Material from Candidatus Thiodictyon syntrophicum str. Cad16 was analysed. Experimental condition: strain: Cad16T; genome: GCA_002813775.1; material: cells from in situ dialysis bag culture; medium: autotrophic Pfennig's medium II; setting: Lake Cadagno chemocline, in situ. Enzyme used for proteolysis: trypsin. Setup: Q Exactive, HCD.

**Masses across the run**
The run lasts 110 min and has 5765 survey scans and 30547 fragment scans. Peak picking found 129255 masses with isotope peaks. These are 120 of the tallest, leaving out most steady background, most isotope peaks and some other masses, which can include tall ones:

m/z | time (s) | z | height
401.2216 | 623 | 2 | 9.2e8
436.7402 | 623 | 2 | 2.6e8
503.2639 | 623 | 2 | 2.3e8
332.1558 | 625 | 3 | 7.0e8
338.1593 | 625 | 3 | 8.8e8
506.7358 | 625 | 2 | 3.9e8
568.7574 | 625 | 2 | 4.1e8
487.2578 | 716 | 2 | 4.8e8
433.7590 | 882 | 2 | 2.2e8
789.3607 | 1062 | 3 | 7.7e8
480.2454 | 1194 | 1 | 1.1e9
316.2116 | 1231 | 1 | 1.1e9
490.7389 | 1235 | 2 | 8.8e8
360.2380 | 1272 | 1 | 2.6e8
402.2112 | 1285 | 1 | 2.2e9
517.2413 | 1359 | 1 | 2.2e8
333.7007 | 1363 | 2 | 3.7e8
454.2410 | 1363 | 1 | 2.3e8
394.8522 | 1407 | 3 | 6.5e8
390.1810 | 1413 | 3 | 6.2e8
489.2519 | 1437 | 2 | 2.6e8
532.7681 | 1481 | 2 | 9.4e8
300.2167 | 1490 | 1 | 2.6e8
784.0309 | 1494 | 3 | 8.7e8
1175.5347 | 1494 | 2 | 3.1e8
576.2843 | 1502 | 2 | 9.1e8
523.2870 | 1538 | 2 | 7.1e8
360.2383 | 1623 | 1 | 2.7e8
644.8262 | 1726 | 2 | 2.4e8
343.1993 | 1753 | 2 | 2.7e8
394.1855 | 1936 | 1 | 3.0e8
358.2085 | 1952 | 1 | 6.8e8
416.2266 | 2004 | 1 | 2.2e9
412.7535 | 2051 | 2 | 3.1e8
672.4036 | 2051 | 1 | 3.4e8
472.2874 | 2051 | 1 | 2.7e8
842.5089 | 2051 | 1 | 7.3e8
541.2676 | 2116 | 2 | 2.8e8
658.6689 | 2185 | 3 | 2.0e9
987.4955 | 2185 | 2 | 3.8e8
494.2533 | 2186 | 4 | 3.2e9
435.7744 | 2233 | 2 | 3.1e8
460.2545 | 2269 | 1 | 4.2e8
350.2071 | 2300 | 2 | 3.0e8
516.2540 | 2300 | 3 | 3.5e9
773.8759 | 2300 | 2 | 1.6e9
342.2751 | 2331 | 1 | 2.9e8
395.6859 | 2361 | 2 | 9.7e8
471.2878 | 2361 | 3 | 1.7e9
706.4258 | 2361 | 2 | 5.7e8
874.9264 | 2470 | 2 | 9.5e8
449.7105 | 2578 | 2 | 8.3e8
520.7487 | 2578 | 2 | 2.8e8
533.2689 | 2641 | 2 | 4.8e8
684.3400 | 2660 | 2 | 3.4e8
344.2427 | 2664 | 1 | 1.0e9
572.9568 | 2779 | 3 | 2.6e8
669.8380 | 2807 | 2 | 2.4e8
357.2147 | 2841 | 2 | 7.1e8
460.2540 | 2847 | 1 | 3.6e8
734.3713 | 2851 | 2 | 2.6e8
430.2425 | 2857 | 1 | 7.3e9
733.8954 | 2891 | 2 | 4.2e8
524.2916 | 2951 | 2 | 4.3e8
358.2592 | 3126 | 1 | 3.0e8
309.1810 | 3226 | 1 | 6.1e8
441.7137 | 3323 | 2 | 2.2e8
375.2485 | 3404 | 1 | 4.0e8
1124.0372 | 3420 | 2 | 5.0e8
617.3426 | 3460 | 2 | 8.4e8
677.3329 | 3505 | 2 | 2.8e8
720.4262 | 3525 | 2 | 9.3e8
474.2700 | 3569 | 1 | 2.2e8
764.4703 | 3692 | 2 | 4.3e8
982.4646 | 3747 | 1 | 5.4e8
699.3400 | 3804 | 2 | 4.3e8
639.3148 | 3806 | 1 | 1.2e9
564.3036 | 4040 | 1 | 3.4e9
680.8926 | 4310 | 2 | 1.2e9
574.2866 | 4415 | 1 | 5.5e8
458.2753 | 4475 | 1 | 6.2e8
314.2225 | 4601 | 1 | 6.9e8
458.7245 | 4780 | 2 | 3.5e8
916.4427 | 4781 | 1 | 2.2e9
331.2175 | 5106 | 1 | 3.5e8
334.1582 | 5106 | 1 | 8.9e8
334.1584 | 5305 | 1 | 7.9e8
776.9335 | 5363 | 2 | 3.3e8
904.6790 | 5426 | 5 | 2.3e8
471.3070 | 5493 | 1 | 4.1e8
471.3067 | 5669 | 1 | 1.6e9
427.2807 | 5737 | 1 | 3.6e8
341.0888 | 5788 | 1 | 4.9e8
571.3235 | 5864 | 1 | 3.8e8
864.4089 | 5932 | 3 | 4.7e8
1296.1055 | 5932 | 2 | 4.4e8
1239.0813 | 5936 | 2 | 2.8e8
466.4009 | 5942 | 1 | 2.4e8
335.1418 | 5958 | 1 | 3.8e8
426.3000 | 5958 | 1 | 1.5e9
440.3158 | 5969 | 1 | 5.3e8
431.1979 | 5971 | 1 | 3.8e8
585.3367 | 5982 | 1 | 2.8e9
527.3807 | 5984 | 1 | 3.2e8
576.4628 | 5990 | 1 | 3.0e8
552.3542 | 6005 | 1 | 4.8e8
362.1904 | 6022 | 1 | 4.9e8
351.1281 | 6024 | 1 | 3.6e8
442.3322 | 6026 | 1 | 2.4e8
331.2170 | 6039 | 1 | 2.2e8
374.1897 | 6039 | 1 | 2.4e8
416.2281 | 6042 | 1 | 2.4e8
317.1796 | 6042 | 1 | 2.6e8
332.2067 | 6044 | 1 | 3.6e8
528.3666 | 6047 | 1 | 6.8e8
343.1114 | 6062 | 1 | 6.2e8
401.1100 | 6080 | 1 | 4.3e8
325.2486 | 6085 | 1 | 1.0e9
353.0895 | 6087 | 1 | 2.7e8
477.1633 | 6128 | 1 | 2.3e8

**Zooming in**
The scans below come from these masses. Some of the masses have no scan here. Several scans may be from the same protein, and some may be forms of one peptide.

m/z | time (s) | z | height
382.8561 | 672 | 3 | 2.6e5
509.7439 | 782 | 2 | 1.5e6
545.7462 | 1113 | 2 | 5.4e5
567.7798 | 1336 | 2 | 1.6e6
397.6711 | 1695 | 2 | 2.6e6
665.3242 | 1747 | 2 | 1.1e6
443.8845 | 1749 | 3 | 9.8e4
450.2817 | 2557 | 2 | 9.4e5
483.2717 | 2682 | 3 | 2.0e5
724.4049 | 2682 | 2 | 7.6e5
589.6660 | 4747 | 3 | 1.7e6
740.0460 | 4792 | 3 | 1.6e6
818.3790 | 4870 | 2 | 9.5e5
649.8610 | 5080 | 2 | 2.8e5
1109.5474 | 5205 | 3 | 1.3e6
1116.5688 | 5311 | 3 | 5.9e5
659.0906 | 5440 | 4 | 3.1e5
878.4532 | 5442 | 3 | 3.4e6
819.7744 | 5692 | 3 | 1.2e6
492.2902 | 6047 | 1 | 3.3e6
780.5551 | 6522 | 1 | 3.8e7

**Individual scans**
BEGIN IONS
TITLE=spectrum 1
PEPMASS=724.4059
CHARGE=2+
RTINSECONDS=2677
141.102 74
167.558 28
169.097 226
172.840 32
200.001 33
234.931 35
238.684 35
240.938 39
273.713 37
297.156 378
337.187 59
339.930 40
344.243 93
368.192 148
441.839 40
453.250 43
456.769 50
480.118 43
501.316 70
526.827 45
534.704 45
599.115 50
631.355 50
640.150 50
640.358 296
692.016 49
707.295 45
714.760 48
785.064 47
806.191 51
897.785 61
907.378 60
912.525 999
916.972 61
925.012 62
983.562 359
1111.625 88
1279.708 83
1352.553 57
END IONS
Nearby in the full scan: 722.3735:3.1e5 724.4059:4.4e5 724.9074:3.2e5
Peak identities: y5 501.316 | y9 912.525 | y9 2+ 456.769 | y10 +A 983.562 | y11 +Q 1111.625 | y13 +PA 1279.708 | y13 2+ 640.358 | b2 +PA 169.097 | b4 +PA 337.187 | y13-H2O 2+ 631.355 | a2 141.102 | int PAQ 297.156 | int APAQ 368.192
Proposed peptides:
1. PAPAQAPSNLAVVGR	0.90
From: UTP--glucose-1-phosphate uridylyltransferase (THSYN_21920, A0A2K8UCL5, Candidatus Thiodictyon)

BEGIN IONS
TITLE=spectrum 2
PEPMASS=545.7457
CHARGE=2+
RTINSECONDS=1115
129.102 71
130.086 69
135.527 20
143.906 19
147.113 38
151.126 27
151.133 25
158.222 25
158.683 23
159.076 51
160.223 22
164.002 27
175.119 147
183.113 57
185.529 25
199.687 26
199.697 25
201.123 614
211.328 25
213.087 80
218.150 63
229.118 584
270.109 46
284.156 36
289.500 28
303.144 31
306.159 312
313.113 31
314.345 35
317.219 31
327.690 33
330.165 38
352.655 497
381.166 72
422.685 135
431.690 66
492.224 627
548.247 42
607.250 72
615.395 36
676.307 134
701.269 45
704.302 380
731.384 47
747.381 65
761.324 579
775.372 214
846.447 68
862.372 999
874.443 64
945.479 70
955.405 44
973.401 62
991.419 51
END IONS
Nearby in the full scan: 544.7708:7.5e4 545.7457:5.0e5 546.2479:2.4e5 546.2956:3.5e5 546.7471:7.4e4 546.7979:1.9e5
Peak identities: y1 +R 175.119 | y2 +M 306.159 | y4 +GE 492.224 | y5 +D 607.250 | y6 +P 704.302 | y6 2+ 352.655 | y7 +G 761.324 | y7 2+ 381.166 | y8 +T 862.372 | y8 2+ 431.690 | y9 +E 991.419 | b2 +VE 229.118 | b3 +T 330.165 | y8-H2O 2+ 422.685 | y9-H2O 973.401 | a2 201.123 | int TG 159.076 | int PD 213.087 | int GPD 270.109
Proposed peptides:
1. VETGPDGEMR	0.99
From: UTP--glucose-1-phosphate uridylyltransferase (THSYN_21920, A0A2K8UCL5, Candidatus Thiodictyon)
Further peaks fit a co-eluting peptide: RFEDQVVAK/2 at m/z 546.29, with y1 147.113 | y2 218.150 | y3 317.219 | b4 548.247 | b5 676.307 | b6 775.372 | b7 874.443 | b8 945.479

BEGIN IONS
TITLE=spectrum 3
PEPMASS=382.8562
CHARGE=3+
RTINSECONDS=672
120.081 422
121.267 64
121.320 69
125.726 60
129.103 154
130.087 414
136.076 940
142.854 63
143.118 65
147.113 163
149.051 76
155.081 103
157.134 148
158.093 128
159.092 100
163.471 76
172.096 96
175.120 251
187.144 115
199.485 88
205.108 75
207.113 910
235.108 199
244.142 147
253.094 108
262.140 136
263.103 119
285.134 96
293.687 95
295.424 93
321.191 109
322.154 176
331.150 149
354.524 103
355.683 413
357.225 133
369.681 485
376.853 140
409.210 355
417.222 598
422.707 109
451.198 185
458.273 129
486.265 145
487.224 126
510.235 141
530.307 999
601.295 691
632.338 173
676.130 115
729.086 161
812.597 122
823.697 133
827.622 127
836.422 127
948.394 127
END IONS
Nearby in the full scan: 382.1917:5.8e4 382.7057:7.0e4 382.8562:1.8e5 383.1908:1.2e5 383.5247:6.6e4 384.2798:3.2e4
Peak identities: y1 +K 147.113 | y2 +D 262.140 | y3 +F 409.210 | y3 2+ 205.108 | y5 2+ +DH 331.150 | b2 +RS 244.142 | b3 +I 357.225 | b4 +E 486.265 | b5 +D 601.295 | b6 2+ +H 369.681 | y1-H2O 129.103 | y1-NH3 130.087 | a4 458.273 | precursor-H2O 3+ 376.853 | imm(F) 120.081
Proposed peptides:
1. RSIEDHFDK	0.99
From: UTP--glucose-1-phosphate uridylyltransferase (THSYN_21920, A0A2K8UCL5, Candidatus Thiodictyon)

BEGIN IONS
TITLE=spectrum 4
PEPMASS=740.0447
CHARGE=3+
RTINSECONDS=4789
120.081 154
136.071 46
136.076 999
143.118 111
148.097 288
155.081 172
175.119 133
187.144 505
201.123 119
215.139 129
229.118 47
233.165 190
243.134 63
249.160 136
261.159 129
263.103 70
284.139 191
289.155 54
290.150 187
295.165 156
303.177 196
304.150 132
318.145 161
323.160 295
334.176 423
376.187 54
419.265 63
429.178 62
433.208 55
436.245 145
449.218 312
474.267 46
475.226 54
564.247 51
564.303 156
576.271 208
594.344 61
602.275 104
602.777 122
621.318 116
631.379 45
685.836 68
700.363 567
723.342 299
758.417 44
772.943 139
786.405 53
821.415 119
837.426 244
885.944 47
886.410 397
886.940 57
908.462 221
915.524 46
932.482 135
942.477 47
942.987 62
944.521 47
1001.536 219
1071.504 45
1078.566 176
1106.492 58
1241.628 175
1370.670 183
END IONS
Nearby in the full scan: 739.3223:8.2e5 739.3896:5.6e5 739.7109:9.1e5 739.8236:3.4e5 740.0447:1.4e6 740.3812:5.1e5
Peak identities: y1 +R 175.119 | y4 +LGE 474.267 | y6 +PE 700.363 | y7 +H 837.426 | y8 +A 908.462 | y10 +GL 1078.566 | y11 +Y 1241.628 | y11 2+ 621.318 | y12 +E 1370.670 | y12 2+ 685.836 | y15 2+ +ATV 821.415 | y16 2+ +E 885.944 | y17 2+ +L 942.477 | b3 +LGY 334.176 | a2 143.118 | imm(Y) 136.076 | y17 2+ M+1 942.987
Proposed peptides:
1. LGYLEATVEYGLAHPELGER picked at isotope +1	0.99
From: UTP--glucose-1-phosphate uridylyltransferase (THSYN_21920, A0A2K8UCL5, Candidatus Thiodictyon)

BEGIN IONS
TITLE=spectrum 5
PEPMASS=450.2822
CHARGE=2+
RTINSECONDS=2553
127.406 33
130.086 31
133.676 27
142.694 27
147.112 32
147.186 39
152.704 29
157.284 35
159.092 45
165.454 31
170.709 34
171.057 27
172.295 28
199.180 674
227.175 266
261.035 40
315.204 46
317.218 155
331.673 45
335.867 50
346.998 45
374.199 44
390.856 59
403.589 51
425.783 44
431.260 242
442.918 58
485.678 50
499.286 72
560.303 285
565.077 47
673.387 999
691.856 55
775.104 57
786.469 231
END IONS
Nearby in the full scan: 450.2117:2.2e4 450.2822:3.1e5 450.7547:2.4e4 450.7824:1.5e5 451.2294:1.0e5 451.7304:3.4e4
Peak identities: y1 +K 147.112 | y5 560.303 | y6 +L 673.387 | y7 +L 786.469 | b2 +LL 227.175 | y1-NH3 130.086 | a2 199.180
Proposed peptides:
1. LLLDLANK	0.98
From: Uncharacterized protein (THSYN_17715, A0A2K8UAJ2, Candidatus Thiodictyon)

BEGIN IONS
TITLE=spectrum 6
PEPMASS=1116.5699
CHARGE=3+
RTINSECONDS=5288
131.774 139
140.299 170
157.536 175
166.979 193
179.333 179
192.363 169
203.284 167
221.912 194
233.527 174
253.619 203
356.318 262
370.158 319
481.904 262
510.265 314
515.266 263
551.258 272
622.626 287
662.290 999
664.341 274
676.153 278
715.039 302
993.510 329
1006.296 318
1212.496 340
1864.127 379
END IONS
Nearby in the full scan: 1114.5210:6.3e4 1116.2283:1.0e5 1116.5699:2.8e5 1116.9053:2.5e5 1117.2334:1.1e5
Peak identities: -
Proposed peptides: unknown

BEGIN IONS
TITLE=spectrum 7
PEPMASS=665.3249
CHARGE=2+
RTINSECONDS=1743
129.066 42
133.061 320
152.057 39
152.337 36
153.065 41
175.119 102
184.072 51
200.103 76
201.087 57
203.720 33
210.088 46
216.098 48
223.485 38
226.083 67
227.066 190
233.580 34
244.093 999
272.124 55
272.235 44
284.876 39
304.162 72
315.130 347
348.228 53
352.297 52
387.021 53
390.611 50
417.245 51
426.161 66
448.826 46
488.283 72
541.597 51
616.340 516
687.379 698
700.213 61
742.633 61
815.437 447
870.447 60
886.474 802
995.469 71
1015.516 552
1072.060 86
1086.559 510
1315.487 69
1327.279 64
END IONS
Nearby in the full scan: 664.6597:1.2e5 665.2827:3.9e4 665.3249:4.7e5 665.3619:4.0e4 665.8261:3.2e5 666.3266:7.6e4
Peak identities: y1 +R 175.119 | y2 +E 304.162 | y3 +I 417.245 | y4 +A 488.283 | y6 +GA 616.340 | y7 +A 687.379 | y8 +Q 815.437 | y9 +A 886.474 | y10 +E 1015.516 | y11 +A 1086.559 | b2 +DQ 244.093 | b3 +A 315.130 | b2-H2O 226.083 | b2-NH3 227.066 | b4-H2O 426.161 | a2 216.098 | int AG 129.066 | int QA 200.103 | int AE 201.087 | int AEA 272.124
Proposed peptides:
1. DQAEAQAGAAIER	0.99
From: Uncharacterized protein (THSYN_14060, A0A2K8U8P6, Candidatus Thiodictyon)

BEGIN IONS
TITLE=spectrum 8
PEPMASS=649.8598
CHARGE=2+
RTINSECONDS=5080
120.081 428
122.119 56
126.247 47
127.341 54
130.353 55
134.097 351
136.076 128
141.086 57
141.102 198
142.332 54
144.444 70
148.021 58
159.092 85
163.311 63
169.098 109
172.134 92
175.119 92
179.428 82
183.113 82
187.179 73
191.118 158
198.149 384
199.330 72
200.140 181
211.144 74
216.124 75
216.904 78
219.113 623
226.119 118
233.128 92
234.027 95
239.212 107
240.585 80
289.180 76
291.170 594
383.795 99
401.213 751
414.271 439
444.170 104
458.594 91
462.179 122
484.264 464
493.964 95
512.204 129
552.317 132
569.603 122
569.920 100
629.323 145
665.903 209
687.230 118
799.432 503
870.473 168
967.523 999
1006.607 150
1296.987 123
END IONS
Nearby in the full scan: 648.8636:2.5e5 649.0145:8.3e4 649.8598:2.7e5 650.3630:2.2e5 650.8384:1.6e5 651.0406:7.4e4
Peak identities: y1 +R 175.119 | y3 +PE 401.213 | y5 +LD 629.323 | y7 +GL 799.432 | y8 +A 870.473 | y9 +P 967.523 | y9 2+ 484.264 | b2 +FA 219.113 | a2 191.118 | int PA-CO 141.102 | int PA 169.098 | int LP 211.144 | int PAG 226.119 | imm(F) 120.081
Proposed peptides:
1. FALPAGLLDPER	0.99
From: Succinyldiaminopimelate transaminase (THSYN_10585, A0A2K8U708, Candidatus Thiodictyon)

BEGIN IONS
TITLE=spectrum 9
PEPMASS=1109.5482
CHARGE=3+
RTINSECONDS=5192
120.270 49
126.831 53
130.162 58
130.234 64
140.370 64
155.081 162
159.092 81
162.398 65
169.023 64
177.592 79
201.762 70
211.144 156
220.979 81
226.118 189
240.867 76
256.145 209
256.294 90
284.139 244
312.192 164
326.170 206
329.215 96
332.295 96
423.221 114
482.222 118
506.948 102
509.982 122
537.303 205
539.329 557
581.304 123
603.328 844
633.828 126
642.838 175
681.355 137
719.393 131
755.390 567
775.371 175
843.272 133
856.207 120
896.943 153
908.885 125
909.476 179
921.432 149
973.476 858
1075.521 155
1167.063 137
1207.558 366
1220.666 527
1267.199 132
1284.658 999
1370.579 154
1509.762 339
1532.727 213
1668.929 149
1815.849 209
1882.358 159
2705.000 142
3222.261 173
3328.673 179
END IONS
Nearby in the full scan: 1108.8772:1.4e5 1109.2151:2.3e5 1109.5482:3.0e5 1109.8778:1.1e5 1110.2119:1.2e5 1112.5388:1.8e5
Peak identities: -
Proposed peptides: no reliable match

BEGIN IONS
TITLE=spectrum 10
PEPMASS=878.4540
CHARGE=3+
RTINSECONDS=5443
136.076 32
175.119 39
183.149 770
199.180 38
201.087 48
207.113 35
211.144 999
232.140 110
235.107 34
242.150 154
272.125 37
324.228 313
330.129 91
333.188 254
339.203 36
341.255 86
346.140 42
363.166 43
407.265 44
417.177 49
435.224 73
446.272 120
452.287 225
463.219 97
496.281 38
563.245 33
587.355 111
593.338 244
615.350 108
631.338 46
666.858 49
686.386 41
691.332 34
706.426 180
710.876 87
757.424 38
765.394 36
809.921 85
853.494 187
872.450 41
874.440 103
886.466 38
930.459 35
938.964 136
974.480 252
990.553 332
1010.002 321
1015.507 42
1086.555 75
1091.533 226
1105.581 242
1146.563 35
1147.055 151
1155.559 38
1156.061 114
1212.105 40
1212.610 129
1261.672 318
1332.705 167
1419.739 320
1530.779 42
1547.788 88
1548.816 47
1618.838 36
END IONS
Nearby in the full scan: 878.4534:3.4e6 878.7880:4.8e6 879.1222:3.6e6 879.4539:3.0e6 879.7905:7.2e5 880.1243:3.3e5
Peak identities: y1 +R 175.119 | y2 +G 232.140 | y3 +T 333.188 | y4 +I 446.272 | y5 +F 593.338 | y6 +I 706.426 | y7 +F 853.494 | y8 +H 990.553 | y9 +D 1105.581 | y11 +GV 1261.672 | y11 2+ 631.338 | y12 +A 1332.705 | y12 2+ 666.858 | y13 +S 1419.739 | y14 +Q 1547.788 | y15 +A 1618.838 | y15 2+ 809.921 | y16 2+ +E 874.440 | y17 2+ +E 938.964 | y18 2+ +A 974.480 | y19 2+ +A 1010.002 | y20 2+ +Y 1091.533 | y21 2+ +Q 1155.559 | y22 2+ +I 1212.105 | b2 +PL 211.144 | b3 +I 324.228 | b4 +Q 452.287 | b5 +Y 615.350 | b6 +A 686.386 | b7 +A 757.424 | b8 +E 886.466 | b9 +E 1015.507 | b10 +A 1086.555 | y14-NH3 1530.779 | y14-H2O 2+ 765.394 | y21-H2O 2+ 1146.563 | y21-NH3 2+ 1147.055 | a2 183.149 | a5 587.355 | precursor-H2O 3+ 872.450 | int AE 201.087 | int YA-CO 207.113 | int YA 235.107 | int IQ 242.150 | int AAE 272.125 | int AEE 330.129 | int QYA 363.166 | imm(Y) 136.076
Proposed peptides:
1. PLIQYAAEEAQSAGVDHFIFITGR	0.99
From: UTP--glucose-1-phosphate uridylyltransferase (THSYN_21920, A0A2K8UCL5, Candidatus Thiodictyon)

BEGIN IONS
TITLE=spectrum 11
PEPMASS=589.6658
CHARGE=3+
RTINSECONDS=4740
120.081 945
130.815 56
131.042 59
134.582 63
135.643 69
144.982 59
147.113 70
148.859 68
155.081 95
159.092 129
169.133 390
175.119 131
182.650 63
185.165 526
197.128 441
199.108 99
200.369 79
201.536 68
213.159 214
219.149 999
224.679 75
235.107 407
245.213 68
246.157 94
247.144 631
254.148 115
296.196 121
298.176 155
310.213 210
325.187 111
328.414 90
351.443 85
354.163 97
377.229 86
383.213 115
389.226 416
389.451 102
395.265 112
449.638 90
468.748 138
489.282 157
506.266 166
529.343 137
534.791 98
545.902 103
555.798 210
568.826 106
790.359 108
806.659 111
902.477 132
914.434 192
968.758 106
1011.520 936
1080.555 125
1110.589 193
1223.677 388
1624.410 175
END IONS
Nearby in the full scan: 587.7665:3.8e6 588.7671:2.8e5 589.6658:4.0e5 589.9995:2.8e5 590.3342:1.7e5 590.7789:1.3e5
Peak identities: y1 +R 175.119 | y2 +A 246.157 | y3 +H 383.213 | y9 1011.520 | y9 2+ 506.266 | y10 +V 1110.589 | y10 2+ 555.798 | y11 +L 1223.677 | b2 +FV 247.144 | y8-H2O 2+ 468.748 | a2 219.149 | int PV-CO 169.133 | int VL-CO 185.165 | int PV 197.128 | int TP 199.108 | int VL 213.159 | int VTP 298.176 | int PVL 310.213 | imm(F) 120.081
Proposed peptides:
1. FVTPVLVGDLTELHAR	0.90
From: Acyl-CoA thioesterase (THSYN_26305, A0A2K8UG53, Candidatus Thiodictyon)

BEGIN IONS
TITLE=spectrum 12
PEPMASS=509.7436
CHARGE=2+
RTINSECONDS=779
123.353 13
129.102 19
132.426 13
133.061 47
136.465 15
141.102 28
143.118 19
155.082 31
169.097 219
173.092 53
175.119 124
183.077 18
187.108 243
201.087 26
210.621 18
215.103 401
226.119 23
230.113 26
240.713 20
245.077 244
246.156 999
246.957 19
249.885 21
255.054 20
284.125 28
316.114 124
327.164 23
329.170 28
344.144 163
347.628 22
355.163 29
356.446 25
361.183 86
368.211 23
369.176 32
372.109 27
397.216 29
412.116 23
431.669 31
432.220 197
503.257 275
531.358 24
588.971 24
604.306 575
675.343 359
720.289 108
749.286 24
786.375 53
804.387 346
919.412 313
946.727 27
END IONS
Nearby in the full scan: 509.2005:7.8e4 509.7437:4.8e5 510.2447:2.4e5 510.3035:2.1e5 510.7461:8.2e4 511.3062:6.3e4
Peak identities: y1 +R 175.119 | y2 +A 246.156 | y3 +D 361.183 | y4 +A 432.220 | y5 +A 503.257 | y6 +T 604.306 | y7 +A 675.343 | y8 +E 804.387 | y9 +D 919.412 | b2 +VD 215.103 | b3 +E 344.144 | y7-H2O 2+ 329.170 | y8-H2O 786.375 | a2 187.108 | int AT-H2O 155.082 | int AT 173.092 | int EA-H2O 183.077 | int EA 201.087 | int DE 245.077 | int DEA 316.114
Proposed peptides:
1. VDEATAADAR	0.99
From: Uncharacterized protein (THSYN_14060, A0A2K8U8P6, Candidatus Thiodictyon)

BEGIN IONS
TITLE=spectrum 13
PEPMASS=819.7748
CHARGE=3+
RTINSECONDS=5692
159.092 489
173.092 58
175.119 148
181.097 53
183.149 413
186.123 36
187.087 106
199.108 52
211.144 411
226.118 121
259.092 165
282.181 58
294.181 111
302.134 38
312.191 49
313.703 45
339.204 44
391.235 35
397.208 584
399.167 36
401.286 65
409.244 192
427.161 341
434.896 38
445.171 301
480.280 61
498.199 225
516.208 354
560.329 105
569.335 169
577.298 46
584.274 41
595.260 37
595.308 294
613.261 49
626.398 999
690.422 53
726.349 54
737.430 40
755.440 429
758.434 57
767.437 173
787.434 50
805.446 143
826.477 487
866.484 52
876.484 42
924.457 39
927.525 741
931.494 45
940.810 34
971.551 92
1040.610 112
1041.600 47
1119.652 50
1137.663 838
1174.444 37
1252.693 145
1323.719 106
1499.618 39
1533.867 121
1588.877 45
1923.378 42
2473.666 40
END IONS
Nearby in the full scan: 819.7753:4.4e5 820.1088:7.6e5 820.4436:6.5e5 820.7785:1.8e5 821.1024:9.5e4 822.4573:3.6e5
Peak identities: y1 +R 175.119 | y3 +LI 401.286 | y5 +PQ 626.398 | y5 2+ 313.703 | y6 +E 755.440 | y7 +A 826.477 | y8 +T 927.525 | y9 +L 1040.610 | y10 +P 1137.663 | y10 2+ 569.335 | y11 +D 1252.693 | y12 +A 1323.719 | y14 +PL 1533.867 | y14 2+ 767.437 | y16 2+ +PT 866.484 | y18 2+ +PL 971.551 | b2 +EE 259.092 | b3 +W 445.171 | b4 +A 516.208 | b5 +P 613.261 | b6 +L 726.349 | y6-H2O 737.430 | y10-H2O 1119.652 | y10-H2O 2+ 560.329 | y14-H2O 2+ 758.434 | b3-H2O 427.161 | b4-H2O 498.199 | int TA 173.092 | int PT-H2O 181.097 | int PL-CO 183.149 | int PT 199.108 | int PL 211.144 | int PQ 226.118 | int APL 282.181 | int LPT-H2O 294.181 | int TAE 302.134 | int LPT 312.191 | int PQL 339.204 | int PLAD 397.208 | int PLPT 409.244 | int PTPLA 480.280 | int PTPLAD 595.308 | imm(W) 159.092
Proposed peptides:
1. EEWAPLPTPLADPLTAEPQLIR	0.99
From: Ion-translocating oxidoreductase complex subunit C (rnfC, A0A2K8UF28, Candidatus Thiodictyon)

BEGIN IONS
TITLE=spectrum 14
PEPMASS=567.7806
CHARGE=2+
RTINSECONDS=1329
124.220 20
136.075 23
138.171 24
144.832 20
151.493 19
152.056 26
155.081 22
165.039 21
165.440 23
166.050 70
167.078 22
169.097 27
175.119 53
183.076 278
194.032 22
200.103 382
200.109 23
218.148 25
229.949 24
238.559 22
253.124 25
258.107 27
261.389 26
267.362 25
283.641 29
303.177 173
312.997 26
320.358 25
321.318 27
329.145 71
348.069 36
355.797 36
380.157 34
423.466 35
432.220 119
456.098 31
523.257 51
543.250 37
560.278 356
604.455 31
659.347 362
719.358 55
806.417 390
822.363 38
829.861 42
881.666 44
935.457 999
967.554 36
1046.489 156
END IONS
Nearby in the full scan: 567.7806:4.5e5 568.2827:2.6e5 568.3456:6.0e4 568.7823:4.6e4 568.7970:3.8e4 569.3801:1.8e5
Peak identities: y1 +R 175.119 | y3 +GA 303.177 | y4 +E 432.220 | y5 +Q 560.278 | y6 +V 659.347 | y7 +F 806.417 | y8 +E 935.457 | b2 +AQ 200.103 | b3 +E 329.145 | y5-NH3 543.250 | y9-NH3 1046.489 | y9-H2O 2+ 523.257 | b2-NH3 183.076 | int QE 258.107
Proposed peptides:
1. AQEFVQEGAR	0.99
From: Phosphomethylpyrimidine synthase (thiC, A0A2K8U7H0, Candidatus Thiodictyon)

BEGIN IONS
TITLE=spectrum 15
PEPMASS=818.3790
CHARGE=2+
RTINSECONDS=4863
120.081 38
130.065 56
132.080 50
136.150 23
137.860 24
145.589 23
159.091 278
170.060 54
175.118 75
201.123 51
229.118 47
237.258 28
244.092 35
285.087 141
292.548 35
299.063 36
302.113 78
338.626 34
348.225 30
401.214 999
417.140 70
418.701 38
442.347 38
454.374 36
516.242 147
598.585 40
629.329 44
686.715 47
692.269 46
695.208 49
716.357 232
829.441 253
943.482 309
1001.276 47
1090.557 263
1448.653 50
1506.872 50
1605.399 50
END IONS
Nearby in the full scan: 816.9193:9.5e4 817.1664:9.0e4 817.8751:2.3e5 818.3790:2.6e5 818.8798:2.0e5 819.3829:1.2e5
Peak identities: y1 +R 175.118 | y3 +PE 401.214 | y4 +D 516.242 | y5 +L 629.329 | y6 +S 716.357 | y7 +L 829.441 | y8 +N 943.482 | y9 +F 1090.557 | y12 +DDQ 1448.653 | b2 +WD 302.113 | b3 +D 417.140 | b5 +QF 692.269 | int LS 201.123 | int LD 229.118 | int DQ 244.092 | imm(F) 120.081 | imm(W) 159.091
Proposed peptides:
1. WDDQFNLSLDPER picked at isotope +1	0.99
From: Phosphomethylpyrimidine synthase (thiC, A0A2K8U7H0, Candidatus Thiodictyon)

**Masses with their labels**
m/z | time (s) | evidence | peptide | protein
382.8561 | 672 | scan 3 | RSIEDHFDK | UTP--glucose-1-phosphate uridylyltransferase (A0A2K8UCL5)
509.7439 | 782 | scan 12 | VDEATAADAR | Uncharacterized protein (A0A2K8U8P6)
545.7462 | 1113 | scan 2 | VETGPDGEMR | UTP--glucose-1-phosphate uridylyltransferase (A0A2K8UCL5)
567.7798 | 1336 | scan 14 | AQEFVQEGAR | thiC
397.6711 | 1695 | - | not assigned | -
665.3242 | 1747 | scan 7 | DQAEAQAGAAIER | Uncharacterized protein (A0A2K8U8P6)
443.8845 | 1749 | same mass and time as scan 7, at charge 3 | DQAEAQAGAAIER | Uncharacterized protein (A0A2K8U8P6)
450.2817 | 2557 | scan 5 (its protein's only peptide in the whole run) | LLLDLANK | Uncharacterized protein (A0A2K8UAJ2) (rests on one peptide)
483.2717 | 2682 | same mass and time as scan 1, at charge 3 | PAPAQAPSNLAVVGR | UTP--glucose-1-phosphate uridylyltransferase (A0A2K8UCL5)
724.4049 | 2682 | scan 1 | PAPAQAPSNLAVVGR | UTP--glucose-1-phosphate uridylyltransferase (A0A2K8UCL5)
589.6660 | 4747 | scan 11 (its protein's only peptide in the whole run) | FVTPVLVGDLTELHAR | Acyl-CoA thioesterase (A0A2K8UG53) (rests on one peptide)
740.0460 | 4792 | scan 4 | LGYLEATVEYGLAHPELGER picked at isotope +1 | UTP--glucose-1-phosphate uridylyltransferase (A0A2K8UCL5)
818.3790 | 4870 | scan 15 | WDDQFNLSLDPER picked at isotope +1 | thiC
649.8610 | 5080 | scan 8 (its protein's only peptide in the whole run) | FALPAGLLDPER | Succinyldiaminopimelate transaminase (A0A2K8U708) (rests on one peptide)
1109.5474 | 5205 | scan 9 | not assigned | -
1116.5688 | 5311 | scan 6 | not assigned | -
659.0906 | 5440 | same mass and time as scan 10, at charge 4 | PLIQYAAEEAQSAGVDHFIFITGR | UTP--glucose-1-phosphate uridylyltransferase (A0A2K8UCL5)
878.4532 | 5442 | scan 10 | PLIQYAAEEAQSAGVDHFIFITGR | UTP--glucose-1-phosphate uridylyltransferase (A0A2K8UCL5)
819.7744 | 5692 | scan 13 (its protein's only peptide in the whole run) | EEWAPLPTPLADPLTAEPQLIR | rnfC (rests on one peptide)
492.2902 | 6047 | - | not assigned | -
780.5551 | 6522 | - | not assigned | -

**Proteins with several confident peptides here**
- Scans 1, 2, 3, 4 and 10: 5 peptides of UTP--glucose-1-phosphate uridylyltransferase (THSYN_21920, A0A2K8UCL5, Candidatus Thiodictyon). These scans cover residues 36-59, 62-70, 177-186, 194-208 and 261-280 of its 290 residues.
- Scans 7 and 12: 2 peptides of Uncharacterized protein (THSYN_14060, A0A2K8U8P6, Candidatus Thiodictyon). These scans cover residues 44-53 and 67-79 of its 90 residues.
- Scans 14 and 15: 2 peptides of Phosphomethylpyrimidine synthase (thiC, A0A2K8U7H0, Candidatus Thiodictyon). These scans cover residues 544-556 and 616-625 of its 630 residues.